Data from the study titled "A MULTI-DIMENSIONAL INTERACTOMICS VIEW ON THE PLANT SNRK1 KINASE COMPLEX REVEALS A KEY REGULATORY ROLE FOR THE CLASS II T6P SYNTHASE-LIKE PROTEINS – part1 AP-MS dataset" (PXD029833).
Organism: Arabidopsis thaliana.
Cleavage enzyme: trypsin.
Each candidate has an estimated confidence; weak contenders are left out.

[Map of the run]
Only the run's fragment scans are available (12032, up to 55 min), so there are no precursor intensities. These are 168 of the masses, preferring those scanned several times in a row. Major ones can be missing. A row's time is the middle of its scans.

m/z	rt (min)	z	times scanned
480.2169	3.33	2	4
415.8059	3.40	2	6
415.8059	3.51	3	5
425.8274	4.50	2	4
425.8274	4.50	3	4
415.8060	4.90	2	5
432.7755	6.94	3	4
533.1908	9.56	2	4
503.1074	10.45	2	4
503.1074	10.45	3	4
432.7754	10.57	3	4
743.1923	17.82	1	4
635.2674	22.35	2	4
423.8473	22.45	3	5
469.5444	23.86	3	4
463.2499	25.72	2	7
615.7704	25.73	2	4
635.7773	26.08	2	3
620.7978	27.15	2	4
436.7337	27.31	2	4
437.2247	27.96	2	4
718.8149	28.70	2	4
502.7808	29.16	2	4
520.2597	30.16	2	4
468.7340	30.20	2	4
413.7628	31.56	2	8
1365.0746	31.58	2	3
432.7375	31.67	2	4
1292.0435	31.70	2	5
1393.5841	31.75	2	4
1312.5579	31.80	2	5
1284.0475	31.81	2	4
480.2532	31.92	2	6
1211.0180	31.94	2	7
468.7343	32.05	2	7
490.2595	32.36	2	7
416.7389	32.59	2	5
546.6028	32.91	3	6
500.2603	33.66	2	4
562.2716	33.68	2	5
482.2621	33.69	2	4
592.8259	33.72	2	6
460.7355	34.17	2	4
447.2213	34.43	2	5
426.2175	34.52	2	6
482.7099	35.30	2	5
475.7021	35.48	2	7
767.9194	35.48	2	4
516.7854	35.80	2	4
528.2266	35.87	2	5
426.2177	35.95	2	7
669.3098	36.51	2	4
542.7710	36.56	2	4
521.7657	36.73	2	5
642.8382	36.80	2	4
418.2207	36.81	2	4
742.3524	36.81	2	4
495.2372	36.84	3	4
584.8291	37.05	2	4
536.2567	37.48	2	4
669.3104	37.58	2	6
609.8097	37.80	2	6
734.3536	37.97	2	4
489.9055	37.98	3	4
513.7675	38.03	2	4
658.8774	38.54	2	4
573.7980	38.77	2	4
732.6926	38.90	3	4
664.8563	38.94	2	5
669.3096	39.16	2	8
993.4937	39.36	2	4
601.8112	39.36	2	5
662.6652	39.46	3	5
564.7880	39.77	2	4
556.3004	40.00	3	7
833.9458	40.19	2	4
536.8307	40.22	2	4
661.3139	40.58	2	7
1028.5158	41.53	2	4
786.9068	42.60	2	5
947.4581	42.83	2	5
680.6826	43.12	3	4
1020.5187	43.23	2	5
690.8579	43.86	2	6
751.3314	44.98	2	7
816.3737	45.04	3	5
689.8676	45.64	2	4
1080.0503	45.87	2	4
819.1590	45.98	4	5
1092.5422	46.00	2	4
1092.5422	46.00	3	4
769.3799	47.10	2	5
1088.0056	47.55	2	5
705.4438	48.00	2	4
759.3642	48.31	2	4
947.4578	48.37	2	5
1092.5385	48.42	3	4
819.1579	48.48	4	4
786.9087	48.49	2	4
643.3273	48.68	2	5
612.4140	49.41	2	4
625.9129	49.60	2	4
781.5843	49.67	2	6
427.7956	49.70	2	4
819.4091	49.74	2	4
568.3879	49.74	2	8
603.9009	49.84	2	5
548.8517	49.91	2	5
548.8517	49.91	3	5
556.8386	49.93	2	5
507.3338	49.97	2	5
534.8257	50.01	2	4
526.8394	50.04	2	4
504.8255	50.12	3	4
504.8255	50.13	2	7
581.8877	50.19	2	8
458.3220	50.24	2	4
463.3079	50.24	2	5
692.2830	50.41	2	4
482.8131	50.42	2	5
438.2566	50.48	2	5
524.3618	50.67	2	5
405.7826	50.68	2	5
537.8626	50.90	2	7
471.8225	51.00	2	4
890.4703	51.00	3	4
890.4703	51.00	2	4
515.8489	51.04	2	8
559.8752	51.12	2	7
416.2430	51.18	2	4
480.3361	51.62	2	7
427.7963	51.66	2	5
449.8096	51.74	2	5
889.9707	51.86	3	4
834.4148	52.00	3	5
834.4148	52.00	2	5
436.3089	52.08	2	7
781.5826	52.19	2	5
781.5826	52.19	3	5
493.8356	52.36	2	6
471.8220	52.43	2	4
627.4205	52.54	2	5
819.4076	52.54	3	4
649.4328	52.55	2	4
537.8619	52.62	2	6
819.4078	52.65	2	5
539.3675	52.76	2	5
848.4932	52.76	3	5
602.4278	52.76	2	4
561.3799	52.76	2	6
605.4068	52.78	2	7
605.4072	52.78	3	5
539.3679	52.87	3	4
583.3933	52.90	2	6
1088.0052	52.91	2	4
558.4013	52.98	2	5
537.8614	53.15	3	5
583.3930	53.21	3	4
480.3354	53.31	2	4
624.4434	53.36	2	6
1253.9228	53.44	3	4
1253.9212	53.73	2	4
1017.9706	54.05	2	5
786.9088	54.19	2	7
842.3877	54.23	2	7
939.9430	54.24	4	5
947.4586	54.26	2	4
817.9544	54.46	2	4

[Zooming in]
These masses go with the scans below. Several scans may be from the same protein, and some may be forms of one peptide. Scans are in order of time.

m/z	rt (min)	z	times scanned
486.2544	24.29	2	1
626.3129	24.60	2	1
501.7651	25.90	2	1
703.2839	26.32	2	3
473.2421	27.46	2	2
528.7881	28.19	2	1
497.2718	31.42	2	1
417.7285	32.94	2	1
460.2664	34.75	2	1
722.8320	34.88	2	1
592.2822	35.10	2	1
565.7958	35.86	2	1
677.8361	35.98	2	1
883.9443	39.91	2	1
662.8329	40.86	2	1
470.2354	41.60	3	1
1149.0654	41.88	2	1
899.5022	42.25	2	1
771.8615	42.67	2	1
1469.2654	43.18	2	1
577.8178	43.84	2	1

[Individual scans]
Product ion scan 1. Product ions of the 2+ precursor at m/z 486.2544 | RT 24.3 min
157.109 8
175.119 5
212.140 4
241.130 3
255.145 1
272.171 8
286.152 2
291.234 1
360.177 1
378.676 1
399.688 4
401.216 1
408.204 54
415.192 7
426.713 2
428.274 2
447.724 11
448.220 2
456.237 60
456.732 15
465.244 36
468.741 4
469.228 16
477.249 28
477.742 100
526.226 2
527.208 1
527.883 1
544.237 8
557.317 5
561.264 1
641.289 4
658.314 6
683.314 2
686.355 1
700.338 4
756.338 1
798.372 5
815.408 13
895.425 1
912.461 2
Top hit: REEERPR
Reliability: 0.99
Alternatives: none
Source protein: Protein RRC1 (RRC1, Q9C5J3)
Peak identities:
157.109 8 y1-H2O
175.119 5 y1
212.140 4 ?
241.130 3 ?
255.145 1 y2-NH3
272.171 8 y2
286.152 2 b2
291.234 1 ?
360.177 1 ?
378.676 1 ?
399.688 4 y6-NH3++
401.216 1 ?
408.204 54 y6++
415.192 7 b3
426.713 2 ?
428.274 2 y3
447.724 11 ?
448.220 2 ?
456.237 60 ?
456.732 15 ?
465.244 36 ?
468.741 4 ?
469.228 16 ?
477.249 28 prec-H2O++
477.742 100 prec-NH3++
526.226 2 b4-H2O
527.208 1 b4-NH3
527.883 1 ?
544.237 8 b4
557.317 5 y4
561.264 1 ?
641.289 4 ?
658.314 6 ?
683.314 2 b5-NH3
686.355 1 y5
700.338 4 b5
756.338 1 ?
798.372 5 y6-NH3
815.408 13 y6
895.425 1 ?
912.461 2 ?

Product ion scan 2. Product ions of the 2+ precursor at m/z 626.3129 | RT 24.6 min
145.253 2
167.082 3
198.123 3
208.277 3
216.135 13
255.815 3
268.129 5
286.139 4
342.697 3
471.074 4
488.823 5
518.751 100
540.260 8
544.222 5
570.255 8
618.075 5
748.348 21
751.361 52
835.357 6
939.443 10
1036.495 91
Top hit: SKPSTPNHGGGGR
Reliability: 0.90
Alternatives: none
Source protein: RNA-binding (RRM/RBD/RNP motifs) family protein (At1g22910, F4I321)
Peak identities:
145.253 2 ?
167.082 3 ?
198.123 3 b2-H2O
208.277 3 ?
216.135 13 b2
255.815 3 ?
268.129 5 internal PST-H2O
286.139 4 internal PST
342.697 3 ?
471.074 4 ?
488.823 5 ?
518.751 100 y11++
540.260 8 y6
544.222 5 ?
570.255 8 ?
618.075 5 ?
748.348 21 ?
751.361 52 y8
835.357 6 ?
939.443 10 y10
1036.495 91 y11

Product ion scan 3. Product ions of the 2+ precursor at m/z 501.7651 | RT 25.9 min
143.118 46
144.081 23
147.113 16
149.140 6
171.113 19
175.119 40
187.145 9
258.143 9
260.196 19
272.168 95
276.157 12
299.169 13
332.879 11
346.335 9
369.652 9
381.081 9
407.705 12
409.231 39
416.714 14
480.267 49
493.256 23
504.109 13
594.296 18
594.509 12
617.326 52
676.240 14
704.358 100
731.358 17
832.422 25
Top hit: GLQSHAHPR
Reliability: 0.99
Alternatives: none
Source protein: SNF1-related protein kinase catalytic subunit alpha KIN11 (KIN11, P92958)
Peak identities:
143.118 46 a2
144.081 23 ?
147.113 16 ?
149.140 6 ?
171.113 19 b2
175.119 40 y1
187.145 9 ?
258.143 9 ?
260.196 19 ?
272.168 95 y2
276.157 12 ?
299.169 13 b3
332.879 11 ?
346.335 9 ?
369.652 9 ?
381.081 9 ?
407.705 12 y7-H2O++
409.231 39 y3
416.714 14 y7++
480.267 49 y4
493.256 23 prec-NH3++
504.109 13 ?
594.296 18 b6
594.509 12 ?
617.326 52 y5
676.240 14 ?
704.358 100 y6
731.358 17 b7
832.422 25 y7

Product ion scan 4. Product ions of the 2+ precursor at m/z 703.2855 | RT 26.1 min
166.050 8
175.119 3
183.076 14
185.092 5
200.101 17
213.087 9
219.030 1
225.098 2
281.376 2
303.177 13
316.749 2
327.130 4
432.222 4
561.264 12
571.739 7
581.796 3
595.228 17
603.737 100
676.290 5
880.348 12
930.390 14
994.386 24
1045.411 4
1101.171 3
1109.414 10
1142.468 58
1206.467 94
Top hit: AQPDNGM[+15.9949]DEEQR
Reliability: 0.99
Alternatives: none
Source protein: Protein RRC1 (RRC1, Q9C5J3)
Peak identities:
166.050 8 ?
175.119 3 y1
183.076 14 b2-NH3
185.092 5 internal PD-CO
200.101 17 b2
213.087 9 internal PD
219.030 1 ?
225.098 2 ?
281.376 2 ?
303.177 13 y2
316.749 2 ?
327.130 4 internal PDN
432.222 4 y3
561.264 12 y4
571.739 7 y10-CH4SO++
581.796 3 ?
595.228 17 y10-NH3++
603.737 100 y10++
676.290 5 y5
880.348 12 y7
930.390 14 y8-CH4SO
994.386 24 y8
1045.411 4 y9-CH4SO
1101.171 3 ?
1109.414 10 y9
1142.468 58 y10-CH4SO
1206.467 94 y10

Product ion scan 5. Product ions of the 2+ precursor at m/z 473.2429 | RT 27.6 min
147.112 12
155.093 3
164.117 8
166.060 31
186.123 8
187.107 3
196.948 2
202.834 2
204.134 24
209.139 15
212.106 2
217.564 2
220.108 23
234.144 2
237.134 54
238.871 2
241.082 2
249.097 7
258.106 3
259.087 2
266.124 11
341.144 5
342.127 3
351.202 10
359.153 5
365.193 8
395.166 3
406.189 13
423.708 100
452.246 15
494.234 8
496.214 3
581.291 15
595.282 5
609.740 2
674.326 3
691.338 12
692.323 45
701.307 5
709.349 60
Top hit: VHQETFGK
Reliability: 0.99
Alternatives: none
Source protein: Spliceosome-associated protein 130 A (SAP130A, P0DKL4)
Peak identities:
147.112 12 y1
155.093 3 ?
164.117 8 ?
166.060 31 ?
186.123 8 y2-H2O
187.107 3 y2-NH3
196.948 2 ?
202.834 2 ?
204.134 24 y2
209.139 15 a2
212.106 2 ?
217.564 2 ?
220.108 23 ?
234.144 2 ?
237.134 54 b2
238.871 2 ?
241.082 2 ?
249.097 7 ?
258.106 3 internal QE
259.087 2 ?
266.124 11 internal HQ
341.144 5 internal QET-H2O
342.127 3 ?
351.202 10 y3
359.153 5 internal QET
365.193 8 b3
395.166 3 internal HQE
406.189 13 ?
423.708 100 y7++
452.246 15 y4
494.234 8 b4
496.214 3 internal HQET
581.291 15 y5
595.282 5 b5
609.740 2 ?
674.326 3 ?
691.338 12 y6-H2O
692.323 45 y6-NH3
701.307 5 ?
709.349 60 y6

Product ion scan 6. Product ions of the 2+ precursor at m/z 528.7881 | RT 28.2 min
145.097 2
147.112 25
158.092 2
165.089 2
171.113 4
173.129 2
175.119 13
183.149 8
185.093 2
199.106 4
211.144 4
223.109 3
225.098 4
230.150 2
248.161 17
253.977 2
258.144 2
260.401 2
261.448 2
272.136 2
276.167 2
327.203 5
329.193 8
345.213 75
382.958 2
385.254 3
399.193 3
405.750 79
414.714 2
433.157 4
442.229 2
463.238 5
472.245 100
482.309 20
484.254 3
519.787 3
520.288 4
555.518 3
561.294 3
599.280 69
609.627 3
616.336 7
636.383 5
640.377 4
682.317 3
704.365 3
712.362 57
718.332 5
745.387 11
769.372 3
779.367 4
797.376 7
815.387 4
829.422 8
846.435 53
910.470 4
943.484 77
Top hit: IPTERDPTK
Reliability: 0.99
Alternatives: none
Source protein: Probable splicing factor 3A subunit 1 (At1g14650, Q8RXF1)
Peak identities:
145.097 2 ?
147.112 25 y1
158.092 2 ?
165.089 2 ?
171.113 4 internal PT-CO
173.129 2 ?
175.119 13 ?
183.149 8 a2
185.093 2 ?
199.106 4 internal PT
211.144 4 b2
223.109 3 ?
225.098 4 ?
230.150 2 y2-H2O
248.161 17 y2
253.977 2 ?
258.144 2 ?
260.401 2 ?
261.448 2 ?
272.136 2 internal RD
276.167 2 ?
327.203 5 y3-H2O
329.193 8 ?
345.213 75 y3
382.958 2 ?
385.254 3 ?
399.193 3 ?
405.750 79 ?
414.714 2 y7-H2O++
433.157 4 ?
442.229 2 y4-H2O
463.238 5 y8-H2O++
472.245 100 y8++
482.309 20 ?
484.254 3 internal PTER
519.787 3 prec-H2O++
520.288 4 ?
555.518 3 ?
561.294 3 ?
599.280 69 internal PTERD
609.627 3 ?
616.336 7 y5
636.383 5 ?
640.377 4 ?
682.317 3 ?
704.365 3 ?
712.362 57 b6
718.332 5 ?
745.387 11 y6
769.372 3 ?
779.367 4 ?
797.376 7 ?
815.387 4 ?
829.422 8 ?
846.435 53 y7
910.470 4 b8
943.484 77 y8

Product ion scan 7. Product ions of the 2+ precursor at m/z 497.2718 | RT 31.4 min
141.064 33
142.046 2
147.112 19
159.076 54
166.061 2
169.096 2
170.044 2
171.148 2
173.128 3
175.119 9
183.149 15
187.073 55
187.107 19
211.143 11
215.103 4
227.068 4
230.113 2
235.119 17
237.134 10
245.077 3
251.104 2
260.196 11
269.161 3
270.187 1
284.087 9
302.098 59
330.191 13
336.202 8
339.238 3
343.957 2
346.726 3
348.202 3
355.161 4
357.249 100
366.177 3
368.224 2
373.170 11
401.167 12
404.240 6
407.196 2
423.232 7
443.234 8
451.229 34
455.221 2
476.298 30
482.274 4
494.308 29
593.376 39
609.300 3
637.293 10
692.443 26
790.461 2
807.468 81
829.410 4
Top hit: GEDVVHPLK
Reliability: 0.99
Alternatives: none
Source protein: Chaperone protein dnaJ 3 (ATJ3, Q94AW8) (or a close relative)
Peak identities:
141.064 33 ?
142.046 2 ?
147.112 19 y1
159.076 54 a2
166.061 2 ?
169.096 2 ?
170.044 2 ?
171.148 2 ?
173.128 3 ?
175.119 9 ?
183.149 15 internal PL-CO
187.073 55 b2
187.107 19 internal DV-CO
211.143 11 internal PL
215.103 4 internal DV
227.068 4 internal ED-H2O
230.113 2 ?
235.119 17 internal HP
237.134 10 internal VH
245.077 3 internal ED
251.104 2 ?
260.196 11 y2
269.161 3 ?
270.187 1 ?
284.087 9 b3-H2O
302.098 59 b3
330.191 13 ?
336.202 8 internal VVH
339.238 3 y3-H2O
343.957 2 ?
346.726 3 y6++
348.202 3 internal HPL
355.161 4 ?
357.249 100 y3
366.177 3 ?
368.224 2 ?
373.170 11 a4
401.167 12 b4
404.240 6 y7++
407.196 2 ?
423.232 7 ?
443.234 8 ?
451.229 34 internal DVVH
455.221 2 ?
476.298 30 y4-H2O
482.274 4 ?
494.308 29 y4
593.376 39 y5
609.300 3 a6
637.293 10 b6
692.443 26 y6
790.461 2 ?
807.468 81 y7
829.410 4 ?

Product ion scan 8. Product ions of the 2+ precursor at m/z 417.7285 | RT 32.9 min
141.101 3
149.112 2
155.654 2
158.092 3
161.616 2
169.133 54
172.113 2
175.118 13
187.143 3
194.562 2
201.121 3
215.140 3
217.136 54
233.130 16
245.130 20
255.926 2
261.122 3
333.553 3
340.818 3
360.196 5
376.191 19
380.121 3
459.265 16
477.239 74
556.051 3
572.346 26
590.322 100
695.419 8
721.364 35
Top hit: IMITGSGR
Reliability: 0.99
Alternatives: none
Source protein: Protein RRC1 (RRC1, Q9C5J3)
Peak identities:
141.101 3 ?
149.112 2 ?
155.654 2 ?
158.092 3 y1-NH3
161.616 2 ?
169.133 54 ?
172.113 2 ?
175.118 13 y1
187.143 3 internal IT-CO
194.562 2 ?
201.121 3 ?
215.140 3 internal IT
217.136 54 a2
233.130 16 ?
245.130 20 b2
255.926 2 ?
261.122 3 ?
333.553 3 ?
340.818 3 ?
360.196 5 ?
376.191 19 y4
380.121 3 ?
459.265 16 b4
477.239 74 y5
556.051 3 ?
572.346 26 ?
590.322 100 y6
695.419 8 ?
721.364 35 y7

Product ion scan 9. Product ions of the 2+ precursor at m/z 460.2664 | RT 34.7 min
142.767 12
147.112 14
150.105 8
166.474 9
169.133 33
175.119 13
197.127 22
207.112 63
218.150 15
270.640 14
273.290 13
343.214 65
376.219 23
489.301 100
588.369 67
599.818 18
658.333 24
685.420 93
Top hit: YAPVISAAK
Reliability: 0.99
Alternatives: none
Source protein: Tubulin alpha-5 chain (TUBA5, B9DHQ0)
Peak identities:
142.767 12 ?
147.112 14 y1
150.105 8 ?
166.474 9 ?
169.133 33 internal PV-CO
175.119 13 ?
197.127 22 internal PV
207.112 63 a2
218.150 15 y2
270.640 14 ?
273.290 13 ?
343.214 65 y7++
376.219 23 y4
489.301 100 y5
588.369 67 y6
599.818 18 ?
658.333 24 ?
685.420 93 y7

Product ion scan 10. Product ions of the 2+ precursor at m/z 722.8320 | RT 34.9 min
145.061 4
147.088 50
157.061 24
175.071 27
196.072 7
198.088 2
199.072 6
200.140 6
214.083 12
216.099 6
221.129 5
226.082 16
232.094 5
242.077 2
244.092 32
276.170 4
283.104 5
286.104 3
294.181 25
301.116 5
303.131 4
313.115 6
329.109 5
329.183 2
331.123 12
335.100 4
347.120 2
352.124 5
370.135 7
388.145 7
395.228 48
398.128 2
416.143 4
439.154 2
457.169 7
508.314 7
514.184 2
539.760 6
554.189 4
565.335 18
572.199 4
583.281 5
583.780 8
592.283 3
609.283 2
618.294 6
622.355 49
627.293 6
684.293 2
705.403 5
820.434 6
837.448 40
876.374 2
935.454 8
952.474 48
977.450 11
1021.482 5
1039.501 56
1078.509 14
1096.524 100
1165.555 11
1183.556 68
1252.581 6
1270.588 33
Top hit: SSSSGSDNTGGITFK
Reliability: 0.99
Alternatives: none
Source protein: Protein RRC1 (RRC1, Q9C5J3)
Peak identities:
145.061 4 internal SG
147.088 50 ?
157.061 24 b2-H2O
175.071 27 b2
196.072 7 ?
198.088 2 internal NT-H2O
199.072 6 ?
200.140 6 ?
214.083 12 internal SSG-H2O
216.099 6 internal NT
221.129 5 ?
226.082 16 ?
232.094 5 internal SSG
242.077 2 ?
244.092 32 b3-H2O
276.170 4 y2-H2O
283.104 5 ?
286.104 3 ?
294.181 25 y2
301.116 5 ?
303.131 4 ?
313.115 6 ?
329.109 5 ?
329.183 2 internal TGGI
331.123 12 b4-H2O
335.100 4 ?
347.120 2 internal SGSD
352.124 5 ?
370.135 7 ?
388.145 7 b5-H2O
395.228 48 y3
398.128 2 ?
416.143 4 ?
439.154 2 ?
457.169 7 ?
508.314 7 y4
514.184 2 ?
539.760 6 y11-H2O++
554.189 4 ?
565.335 18 y5
572.199 4 ?
583.281 5 y12-H2O++
583.780 8 y12-H2O++ iso1
592.283 3 y12++
609.283 2 ?
618.294 6 ?
622.355 49 y6
627.293 6 ?
684.293 2 ?
705.403 5 ?
820.434 6 ?
837.448 40 y8
876.374 2 ?
935.454 8 y9-NH3
952.474 48 y9
977.450 11 ?
1021.482 5 ?
1039.501 56 y10
1078.509 14 y11-H2O
1096.524 100 y11
1165.555 11 y12-H2O
1183.556 68 y12
1252.581 6 y13-H2O
1270.588 33 y13

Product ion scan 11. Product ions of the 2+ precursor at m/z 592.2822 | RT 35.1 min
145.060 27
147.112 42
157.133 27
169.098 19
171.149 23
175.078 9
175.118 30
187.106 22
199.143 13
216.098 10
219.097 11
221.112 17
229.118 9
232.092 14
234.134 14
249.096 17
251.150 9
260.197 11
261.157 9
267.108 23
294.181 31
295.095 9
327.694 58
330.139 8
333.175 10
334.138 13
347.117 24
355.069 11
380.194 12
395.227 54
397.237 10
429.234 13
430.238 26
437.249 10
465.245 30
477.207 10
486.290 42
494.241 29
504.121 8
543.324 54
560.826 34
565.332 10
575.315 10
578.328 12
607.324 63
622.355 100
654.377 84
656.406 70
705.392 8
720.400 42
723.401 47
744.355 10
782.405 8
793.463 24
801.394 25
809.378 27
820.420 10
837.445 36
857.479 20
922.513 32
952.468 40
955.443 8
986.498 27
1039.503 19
Against scan 10, the neutral mass is about 261.10 Da lighter. Recurring here: scan 10's y2, y3, y5, y6, y8, y9 and y10.
Top hit: SGSDNTGGITFK
Reliability: 0.99
Alternatives: none
Source protein: Protein RRC1 (RRC1, Q9C5J3)
Peak identities:
145.060 27 b2
147.112 42 y1
157.133 27 ?
169.098 19 ?
171.149 23 ?
175.078 9 ?
175.118 30 ?
187.106 22 ?
199.143 13 ?
216.098 10 internal TGG
219.097 11 ?
221.112 17 ?
229.118 9 ?
232.092 14 b3
234.134 14 ?
249.096 17 ?
251.150 9 ?
260.197 11 ?
261.157 9 ?
267.108 23 ?
294.181 31 y2
295.095 9 ?
327.694 58 ?
330.139 8 internal NTGG
333.175 10 ?
334.138 13 ?
347.117 24 b4
355.069 11 ?
380.194 12 ?
395.227 54 y3
397.237 10 ?
429.234 13 ?
430.238 26 ?
437.249 10 ?
465.245 30 ?
477.207 10 ?
486.290 42 ?
494.241 29 ?
504.121 8 ?
543.324 54 ?
560.826 34 ?
565.332 10 y5
575.315 10 ?
578.328 12 ?
607.324 63 ?
622.355 100 y6
654.377 84 ?
656.406 70 ?
705.392 8 y7-H2O
720.400 42 ?
723.401 47 y7
744.355 10 ?
782.405 8 ?
793.463 24 ?
801.394 25 ?
809.378 27 ?
820.420 10 y8-NH3
837.445 36 y8
857.479 20 ?
922.513 32 ?
952.468 40 y9
955.443 8 ?
986.498 27 ?
1039.503 19 y10

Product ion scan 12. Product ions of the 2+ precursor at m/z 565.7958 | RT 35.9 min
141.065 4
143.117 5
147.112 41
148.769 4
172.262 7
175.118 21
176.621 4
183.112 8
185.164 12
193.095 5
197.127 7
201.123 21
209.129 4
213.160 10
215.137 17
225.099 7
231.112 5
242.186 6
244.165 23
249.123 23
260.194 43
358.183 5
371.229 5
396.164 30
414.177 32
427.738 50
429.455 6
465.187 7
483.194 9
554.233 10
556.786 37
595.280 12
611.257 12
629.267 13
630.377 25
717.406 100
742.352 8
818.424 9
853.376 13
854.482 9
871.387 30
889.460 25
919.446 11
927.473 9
Top hit: EFHSAGIELK
Reliability: 0.99
Alternatives: none
Source protein: NYN domain-containing protein (At3g62460, A0A384KNX8)
Peak identities:
141.065 4 ?
143.117 5 ?
147.112 41 y1
148.769 4 ?
172.262 7 ?
175.118 21 ?
176.621 4 ?
183.112 8 ?
185.164 12 ?
193.095 5 ?
197.127 7 ?
201.123 21 ?
209.129 4 ?
213.160 10 ?
215.137 17 ?
225.099 7 internal HS
231.112 5 ?
242.186 6 y2-H2O
244.165 23 ?
249.123 23 a2
260.194 43 y2
358.183 5 ?
371.229 5 y3-H2O
396.164 30 b3-H2O
414.177 32 b3
427.738 50 y8++
429.455 6 ?
465.187 7 ?
483.194 9 b4-H2O
554.233 10 b5-H2O
556.786 37 prec-H2O++
595.280 12 ?
611.257 12 b6-H2O
629.267 13 b6
630.377 25 y6
717.406 100 y7
742.352 8 b7
818.424 9 ?
853.376 13 b8-H2O
854.482 9 y8
871.387 30 b8
889.460 25 ?
919.446 11 ?
927.473 9 ?

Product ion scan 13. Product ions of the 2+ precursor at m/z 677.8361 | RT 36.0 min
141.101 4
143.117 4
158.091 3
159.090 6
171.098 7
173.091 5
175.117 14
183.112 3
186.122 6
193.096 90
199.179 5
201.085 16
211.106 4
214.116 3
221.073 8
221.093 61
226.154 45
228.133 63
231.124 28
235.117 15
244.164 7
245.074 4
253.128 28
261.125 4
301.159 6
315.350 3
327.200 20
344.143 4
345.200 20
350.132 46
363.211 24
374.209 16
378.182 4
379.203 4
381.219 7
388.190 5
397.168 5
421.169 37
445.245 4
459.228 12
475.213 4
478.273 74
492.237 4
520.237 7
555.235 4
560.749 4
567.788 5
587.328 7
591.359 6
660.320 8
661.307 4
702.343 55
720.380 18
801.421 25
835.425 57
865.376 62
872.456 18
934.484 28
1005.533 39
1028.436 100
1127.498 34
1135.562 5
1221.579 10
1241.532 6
Top hit: GYEAVDEIPKHP
Reliability: 0.99
Alternatives: none
Source protein: Protein RRC1 (RRC1, Q9C5J3)
Peak identities:
141.101 4 ?
143.117 4 ?
158.091 3 ?
159.090 6 ?
171.098 7 ?
173.091 5 ?
175.117 14 ?
183.112 3 ?
186.122 6 ?
193.096 90 a2
199.179 5 ?
201.085 16 ?
211.106 4 ?
214.116 3 ?
221.073 8 ?
221.093 61 b2
226.154 45 ?
228.133 63 ?
231.124 28 ?
235.117 15 y2-H2O
244.164 7 ?
245.074 4 ?
253.128 28 y2
261.125 4 ?
301.159 6 ?
315.350 3 ?
327.200 20 ?
344.143 4 internal VDE
345.200 20 ?
350.132 46 b3
363.211 24 y3-H2O
374.209 16 ?
378.182 4 ?
379.203 4 ?
381.219 7 y3
388.190 5 ?
397.168 5 ?
421.169 37 b4
445.245 4 ?
459.228 12 ?
475.213 4 ?
478.273 74 y4
492.237 4 ?
520.237 7 b5
555.235 4 ?
560.749 4 ?
567.788 5 y10++
587.328 7 ?
591.359 6 y5
660.320 8 ?
661.307 4 ?
702.343 55 ?
720.380 18 ?
801.421 25 ?
835.425 57 y7
865.376 62 ?
872.456 18 ?
934.484 28 y8
1005.533 39 y9
1028.436 100 ?
1127.498 34 ?
1135.562 5 ?
1221.579 10 b11-H2O
1241.532 6 ?

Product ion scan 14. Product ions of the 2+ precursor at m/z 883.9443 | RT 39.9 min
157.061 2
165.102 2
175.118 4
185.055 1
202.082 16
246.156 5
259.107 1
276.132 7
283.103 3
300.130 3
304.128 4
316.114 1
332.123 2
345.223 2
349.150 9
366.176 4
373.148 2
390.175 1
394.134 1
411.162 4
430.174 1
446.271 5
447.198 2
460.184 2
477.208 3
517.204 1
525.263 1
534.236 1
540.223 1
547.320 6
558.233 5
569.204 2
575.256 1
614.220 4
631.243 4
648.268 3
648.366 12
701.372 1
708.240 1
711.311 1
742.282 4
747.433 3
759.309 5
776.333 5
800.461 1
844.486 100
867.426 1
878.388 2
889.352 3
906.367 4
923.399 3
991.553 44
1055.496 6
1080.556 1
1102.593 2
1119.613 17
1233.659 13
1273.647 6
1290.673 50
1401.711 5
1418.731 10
Top hit: SNFQGNQFPVTTTVAR
Reliability: 0.99
Alternatives: none
Source protein: F8M12.11 protein (F8M12.11, O81618)
Peak identities:
157.061 2 ?
165.102 2 ?
175.118 4 y1
185.055 1 b2-NH3
202.082 16 b2
246.156 5 y2
259.107 1 ?
276.132 7 internal FQ
283.103 3 ?
300.130 3 internal QGN
304.128 4 ?
316.114 1 ?
332.123 2 b3-NH3
345.223 2 y3
349.150 9 b3
366.176 4 ?
373.148 2 ?
390.175 1 internal NFQ
394.134 1 ?
411.162 4 ?
430.174 1 ?
446.271 5 y4
447.198 2 internal NFQG
460.184 2 b4-NH3
477.208 3 b4
517.204 1 b5-NH3
525.263 1 ?
534.236 1 ?
540.223 1 ?
547.320 6 y5
558.233 5 ?
569.204 2 ?
575.256 1 ?
614.220 4 ?
631.243 4 b6-NH3
648.268 3 b6
648.366 12 y6
701.372 1 ?
708.240 1 ?
711.311 1 ?
742.282 4 ?
747.433 3 y7
759.309 5 b7-NH3
776.333 5 b7
800.461 1 ?
844.486 100 y8
867.426 1 ?
878.388 2 ?
889.352 3 ?
906.367 4 b8-NH3
923.399 3 b8
991.553 44 y9
1055.496 6 ?
1080.556 1 ?
1102.593 2 y10-NH3
1119.613 17 y10
1233.659 13 y11
1273.647 6 y12-NH3
1290.673 50 y12
1401.711 5 y13-NH3
1418.731 10 y13

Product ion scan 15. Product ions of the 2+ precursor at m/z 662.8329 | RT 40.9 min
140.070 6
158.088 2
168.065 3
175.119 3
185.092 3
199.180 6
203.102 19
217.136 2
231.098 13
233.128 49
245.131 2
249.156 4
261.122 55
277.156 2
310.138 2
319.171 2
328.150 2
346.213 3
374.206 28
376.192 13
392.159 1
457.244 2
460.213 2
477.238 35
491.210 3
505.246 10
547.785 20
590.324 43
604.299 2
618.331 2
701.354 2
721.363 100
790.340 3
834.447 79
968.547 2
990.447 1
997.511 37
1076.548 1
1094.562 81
Compared with scan 8, this peptide measures about 490.21 Da heavier. Shared peaks include that scan's y1, y4, y5, y6 and y7.
Top hit: TEPYIMITGSGR
Reliability: 0.99
Alternatives: none
Source protein: Protein RRC1 (RRC1, Q9C5J3)
Peak identities:
140.070 6 ?
158.088 2 ?
168.065 3 ?
175.119 3 y1
185.092 3 ?
199.180 6 ?
203.102 19 a2
217.136 2 internal IM-CO
231.098 13 b2
233.128 49 internal PY-CO
245.131 2 internal IM
249.156 4 ?
261.122 55 internal PY
277.156 2 internal YI
310.138 2 b3-H2O
319.171 2 y3
328.150 2 b3
346.213 3 ?
374.206 28 internal PYI
376.192 13 y4
392.159 1 ?
457.244 2 ?
460.213 2 y5-NH3
477.238 35 y5
491.210 3 b4
505.246 10 internal PYIM
547.785 20 y10++
590.324 43 y6
604.299 2 b5
618.331 2 internal PYIMI
701.354 2 ?
721.363 100 y7
790.340 3 ?
834.447 79 y8
968.547 2 ?
990.447 1 ?
997.511 37 y9
1076.548 1 y10-H2O
1094.562 81 y10

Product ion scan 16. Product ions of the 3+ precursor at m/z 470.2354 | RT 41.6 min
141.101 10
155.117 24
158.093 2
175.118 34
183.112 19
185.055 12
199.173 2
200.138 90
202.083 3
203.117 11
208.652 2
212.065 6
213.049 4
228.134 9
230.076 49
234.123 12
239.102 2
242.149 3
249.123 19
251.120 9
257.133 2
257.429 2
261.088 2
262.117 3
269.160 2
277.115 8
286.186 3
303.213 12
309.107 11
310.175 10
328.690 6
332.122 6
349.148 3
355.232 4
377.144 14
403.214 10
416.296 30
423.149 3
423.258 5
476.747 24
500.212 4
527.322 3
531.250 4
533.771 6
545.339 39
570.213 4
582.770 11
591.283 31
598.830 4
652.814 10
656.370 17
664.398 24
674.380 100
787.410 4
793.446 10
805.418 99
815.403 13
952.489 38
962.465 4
Top hit: NIDNFMEELKR
Reliability: 0.99
Alternatives: none
Source protein: Protein RRC1 (RRC1, Q9C5J3)
Peak identities:
141.101 10 ?
155.117 24 ?
158.093 2 y1-NH3
175.118 34 y1
183.112 19 ?
185.055 12 ?
199.173 2 ?
200.138 90 a2
202.083 3 internal DN-CO
203.117 11 ?
208.652 2 y3++
212.065 6 ?
213.049 4 ?
228.134 9 b2
230.076 49 internal DN
234.123 12 internal NF-CO
239.102 2 ?
242.149 3 ?
249.123 19 ?
251.120 9 ?
257.133 2 ?
257.429 2 ?
261.088 2 internal ME
262.117 3 internal NF
269.160 2 ?
277.115 8 ?
286.186 3 y2-NH3
303.213 12 y2
309.107 11 ?
310.175 10 ?
328.690 6 y5-H2O++
332.122 6 ?
349.148 3 ?
355.232 4 ?
377.144 14 internal DNF
403.214 10 y6++
416.296 30 y3
423.149 3 ?
423.258 5 ?
476.747 24 y7++
500.212 4 ?
527.322 3 ?
531.250 4 ?
533.771 6 y8++
545.339 39 y4
570.213 4 ?
582.770 11 y9-NH3++
591.283 31 y9++
598.830 4 ?
652.814 10 ?
656.370 17 y5-H2O
664.398 24 ?
674.380 100 y5
787.410 4 y6-H2O
793.446 10 ?
805.418 99 y6
815.403 13 ?
952.489 38 y7
962.465 4 ?

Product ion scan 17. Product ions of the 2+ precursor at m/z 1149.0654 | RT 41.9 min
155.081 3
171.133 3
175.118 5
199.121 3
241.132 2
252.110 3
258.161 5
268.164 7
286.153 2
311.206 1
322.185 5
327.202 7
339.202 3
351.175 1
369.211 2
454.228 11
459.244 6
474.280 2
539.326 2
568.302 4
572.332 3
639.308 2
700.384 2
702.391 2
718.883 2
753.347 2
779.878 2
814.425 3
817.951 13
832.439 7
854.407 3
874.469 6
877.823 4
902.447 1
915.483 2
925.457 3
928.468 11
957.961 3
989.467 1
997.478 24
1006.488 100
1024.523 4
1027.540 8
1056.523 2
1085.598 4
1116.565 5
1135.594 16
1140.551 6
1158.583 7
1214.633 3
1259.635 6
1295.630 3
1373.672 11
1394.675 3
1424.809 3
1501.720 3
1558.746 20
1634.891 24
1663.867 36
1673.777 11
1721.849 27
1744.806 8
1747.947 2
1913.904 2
Top hit: WVPGLADGQNTMVNNQLHFR
Reliability: 0.99
Alternatives: none
Source protein: SNF1-related protein kinase catalytic subunit alpha KIN11 (KIN11, P92958)
Peak identities:
155.081 3 internal PG
171.133 3 ?
175.118 5 y1
199.121 3 ?
241.132 2 ?
252.110 3 ?
258.161 5 a2
268.164 7 internal PGL
286.153 2 b2
311.206 1 ?
322.185 5 y2
327.202 7 ?
339.202 3 internal PGLA
351.175 1 ?
369.211 2 ?
454.228 11 internal PGLAD
459.244 6 y3
474.280 2 ?
539.326 2 ?
568.302 4 ?
572.332 3 y4
639.308 2 ?
700.384 2 y5
702.391 2 ?
718.883 2 ?
753.347 2 ?
779.878 2 y13++
814.425 3 y6
817.951 13 ?
832.439 7 ?
854.407 3 ?
874.469 6 ?
877.823 4 ?
902.447 1 ?
915.483 2 ?
925.457 3 ?
928.468 11 y7
957.961 3 y17++
989.467 1 ?
997.478 24 y18-H2O++
1006.488 100 y18++
1024.523 4 ?
1027.540 8 y8
1056.523 2 ?
1085.598 4 ?
1116.565 5 ?
1135.594 16 ?
1140.551 6 prec-NH3++
1158.583 7 y9
1214.633 3 ?
1259.635 6 y10
1295.630 3 ?
1373.672 11 y11
1394.675 3 ?
1424.809 3 ?
1501.720 3 y12
1558.746 20 y13
1634.891 24 ?
1663.867 36 ?
1673.777 11 y14
1721.849 27 ?
1744.806 8 y15
1747.947 2 ?
1913.904 2 ?

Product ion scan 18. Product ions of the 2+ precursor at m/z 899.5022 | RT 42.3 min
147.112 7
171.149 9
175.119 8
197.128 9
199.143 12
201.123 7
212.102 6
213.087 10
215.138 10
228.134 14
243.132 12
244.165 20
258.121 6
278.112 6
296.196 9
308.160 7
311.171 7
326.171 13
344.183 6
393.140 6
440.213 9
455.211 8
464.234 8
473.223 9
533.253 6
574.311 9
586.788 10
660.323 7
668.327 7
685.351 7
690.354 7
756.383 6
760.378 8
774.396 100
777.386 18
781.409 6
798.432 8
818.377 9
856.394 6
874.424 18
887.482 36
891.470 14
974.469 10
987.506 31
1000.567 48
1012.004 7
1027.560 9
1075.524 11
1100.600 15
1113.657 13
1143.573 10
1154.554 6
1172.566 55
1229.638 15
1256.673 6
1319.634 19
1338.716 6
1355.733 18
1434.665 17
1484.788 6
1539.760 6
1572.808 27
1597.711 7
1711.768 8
Top hit: LTVEQNIIIPNVETSK
Reliability: 0.99
Alternatives: none
Source protein: Ferredoxin--nitrite reductase, chloroplastic (NIR1, Q39161)
Peak identities:
147.112 7 y1
171.149 9 ?
175.119 8 ?
197.128 9 b2-H2O
199.143 12 ?
201.123 7 ?
212.102 6 ?
213.087 10 ?
215.138 10 b2
228.134 14 ?
243.132 12 ?
244.165 20 ?
258.121 6 ?
278.112 6 ?
296.196 9 b3-H2O
308.160 7 ?
311.171 7 internal PNV
326.171 13 ?
344.183 6 ?
393.140 6 ?
440.213 9 internal PNVE
455.211 8 ?
464.234 8 y4
473.223 9 ?
533.253 6 ?
574.311 9 ?
586.788 10 ?
660.323 7 y6-NH3
668.327 7 b6-NH3
685.351 7 b6
690.354 7 ?
756.383 6 y7-H2O
760.378 8 ?
774.396 100 y7
777.386 18 ?
781.409 6 b7-NH3
798.432 8 b7
818.377 9 ?
856.394 6 ?
874.424 18 ?
887.482 36 y8
891.470 14 ?
974.469 10 ?
987.506 31 ?
1000.567 48 y9
1012.004 7 ?
1027.560 9 ?
1075.524 11 ?
1100.600 15 ?
1113.657 13 y10
1143.573 10 ?
1154.554 6 ?
1172.566 55 ?
1229.638 15 ?
1256.673 6 ?
1319.634 19 ?
1338.716 6 y12-NH3
1355.733 18 ?
1434.665 17 ?
1484.788 6 y13
1539.760 6 ?
1572.808 27 ?
1597.711 7 ?
1711.768 8 ?

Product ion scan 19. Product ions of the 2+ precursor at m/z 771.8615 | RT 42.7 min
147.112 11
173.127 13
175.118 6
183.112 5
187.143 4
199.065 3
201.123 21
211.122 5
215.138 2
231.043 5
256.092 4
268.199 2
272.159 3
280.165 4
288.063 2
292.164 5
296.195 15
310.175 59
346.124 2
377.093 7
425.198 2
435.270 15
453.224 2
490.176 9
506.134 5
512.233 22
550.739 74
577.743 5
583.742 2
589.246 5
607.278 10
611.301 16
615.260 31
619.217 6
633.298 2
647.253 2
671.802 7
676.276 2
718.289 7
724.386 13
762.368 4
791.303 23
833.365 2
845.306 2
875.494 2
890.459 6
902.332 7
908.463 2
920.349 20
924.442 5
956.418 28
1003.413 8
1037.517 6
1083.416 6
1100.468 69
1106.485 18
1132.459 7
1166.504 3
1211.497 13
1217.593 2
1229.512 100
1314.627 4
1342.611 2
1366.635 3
Top hit: no peptide assigned

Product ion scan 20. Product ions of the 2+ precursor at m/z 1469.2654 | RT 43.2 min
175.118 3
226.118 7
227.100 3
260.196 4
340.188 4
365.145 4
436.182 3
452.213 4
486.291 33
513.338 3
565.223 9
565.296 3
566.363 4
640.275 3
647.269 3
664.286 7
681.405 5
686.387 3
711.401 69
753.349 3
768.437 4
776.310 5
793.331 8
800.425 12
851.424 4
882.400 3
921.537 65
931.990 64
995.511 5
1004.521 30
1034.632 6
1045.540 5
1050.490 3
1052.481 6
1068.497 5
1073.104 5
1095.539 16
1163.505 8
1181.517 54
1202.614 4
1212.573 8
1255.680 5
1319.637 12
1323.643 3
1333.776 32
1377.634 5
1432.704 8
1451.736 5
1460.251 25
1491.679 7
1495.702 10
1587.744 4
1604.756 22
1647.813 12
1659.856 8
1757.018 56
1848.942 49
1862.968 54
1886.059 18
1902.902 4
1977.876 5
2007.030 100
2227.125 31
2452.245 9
Top hit: NSYAEVEMKEPVNLPTTIPIPQPELK
Reliability: 0.99
Alternatives: none
Source protein: Protein RRC1 (RRC1, Q9C5J3)
Peak identities:
175.118 3 ?
226.118 7 internal PQ
227.100 3 internal EP
260.196 4 y2
340.188 4 internal PEL
365.145 4 b3
436.182 3 b4
452.213 4 internal PQPE
486.291 33 y4
513.338 3 ?
565.223 9 b5
565.296 3 internal PQPEL
566.363 4 ?
640.275 3 ?
647.269 3 b6-NH3
664.286 7 b6
681.405 5 ?
686.387 3 ?
711.401 69 y6
753.349 3 ?
768.437 4 ?
776.310 5 b7-NH3
793.331 8 b7
800.425 12 ?
851.424 4 ?
882.400 3 ?
921.537 65 y8
931.990 64 ?
995.511 5 ?
1004.521 30 ?
1034.632 6 y9
1045.540 5 ?
1050.490 3 ?
1052.481 6 b9
1068.497 5 ?
1073.104 5 y19++
1095.539 16 ?
1163.505 8 b10-H2O
1181.517 54 b10
1202.614 4 ?
1212.573 8 ?
1255.680 5 ?
1319.637 12 ?
1323.643 3 ?
1333.776 32 y12
1377.634 5 b12
1432.704 8 ?
1451.736 5 ?
1460.251 25 prec-H2O++
1491.679 7 b13
1495.702 10 ?
1587.744 4 b14-NH3
1604.756 22 b14
1647.813 12 ?
1659.856 8 ?
1757.018 56 y16
1848.942 49 ?
1862.968 54 ?
1886.059 18 y17
1902.902 4 ?
1977.876 5 ?
2007.030 100 ?
2227.125 31 b20
2452.245 9 b22

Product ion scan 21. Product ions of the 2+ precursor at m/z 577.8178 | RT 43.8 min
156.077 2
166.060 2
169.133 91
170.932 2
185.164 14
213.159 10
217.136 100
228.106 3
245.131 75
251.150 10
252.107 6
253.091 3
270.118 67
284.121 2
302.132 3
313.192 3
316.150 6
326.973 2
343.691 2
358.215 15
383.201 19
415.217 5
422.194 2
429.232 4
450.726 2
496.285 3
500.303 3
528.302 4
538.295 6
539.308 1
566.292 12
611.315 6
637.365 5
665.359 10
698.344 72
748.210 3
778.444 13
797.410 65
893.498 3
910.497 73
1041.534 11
Top hit: LMLVSDILHN
Reliability: 0.85
Alternatives: LMLVSDIIHN, probability 0.10
The sequence fits with Ile and with Leu.
Source protein: Protein RRC1 (RRC1, Q9C5J3) (or a close relative)
Peak identities (best match):
156.077 2 ?
166.060 2 ?
169.133 91 ?
170.932 2 ?
185.164 14 internal LV-CO
213.159 10 internal LV
217.136 100 a2
228.106 3 ?
245.131 75 b2
251.150 10 internal LH
252.107 6 y2-H2O
253.091 3 y2-NH3
270.118 67 y2
284.121 2 internal VSD-H2O
302.132 3 internal VSD
313.192 3 ?
316.150 6 internal SDI
326.973 2 ?
343.691 2 ?
358.215 15 b3
383.201 19 y3
415.217 5 internal LVSD
422.194 2 ?
429.232 4 internal SDIL
450.726 2 ?
496.285 3 y4
500.303 3 ?
528.302 4 ?
538.295 6 ?
539.308 1 ?
566.292 12 ?
611.315 6 y5
637.365 5 ?
665.359 10 ?
698.344 72 y6
748.210 3 ?
778.444 13 ?
797.410 65 y7
893.498 3 ?
910.497 73 y8
1041.534 11 y9

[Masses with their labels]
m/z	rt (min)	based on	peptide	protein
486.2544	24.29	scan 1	REEERPR	RRC1
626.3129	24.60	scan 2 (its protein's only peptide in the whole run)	SKPSTPNHGGGGR	RNA-binding (RRM/RBD/RNP motifs) family protein (F4I321) (rests on one peptide)
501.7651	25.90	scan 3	GLQSHAHPR	KIN11
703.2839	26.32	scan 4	AQPDNGM[+15.9949]DEEQR	RRC1
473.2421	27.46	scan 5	VHQETFGK	SAP130A
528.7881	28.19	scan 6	IPTERDPTK	At1g14650
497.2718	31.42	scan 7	GEDVVHPLK	ATJ3 (or a close relative)
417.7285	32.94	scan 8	IMITGSGR	RRC1
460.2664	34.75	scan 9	YAPVISAAK	TUBA5
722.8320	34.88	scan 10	SSSSGSDNTGGITFK	RRC1
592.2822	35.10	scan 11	SGSDNTGGITFK	RRC1
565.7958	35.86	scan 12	EFHSAGIELK	NYN domain-containing protein (A0A384KNX8)
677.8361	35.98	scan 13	GYEAVDEIPKHP	RRC1
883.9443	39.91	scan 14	SNFQGNQFPVTTTVAR	F8M12.11
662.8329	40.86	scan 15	TEPYIMITGSGR	RRC1
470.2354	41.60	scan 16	NIDNFMEELKR	RRC1
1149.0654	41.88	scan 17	WVPGLADGQNTMVNNQLHFR	KIN11
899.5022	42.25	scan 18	LTVEQNIIIPNVETSK	NIR1
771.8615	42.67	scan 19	unknown	-
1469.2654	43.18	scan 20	NSYAEVEMKEPVNLPTTIPIPQPELK	RRC1
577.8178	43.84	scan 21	LMLVSDILHN	RRC1 (or a close relative)

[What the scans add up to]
- Scans 1, 4, 8, 10, 11, 13, 15, 16, 20 and 21: 10 peptides of Protein RRC1 (RRC1, Q9C5J3). These scans cover residues 106-112, 121-131, 390-401, 498-507, 672-683, 701-726, 757-771 and 785-796 of its 946 residues. 1 of the peptides could also come from a close relative.
- Scans 3 and 17: 2 peptides of SNF1-related protein kinase catalytic subunit alpha KIN11 (KIN11, P92958). These scans cover residues 396-404 and 433-452 of its 512 residues.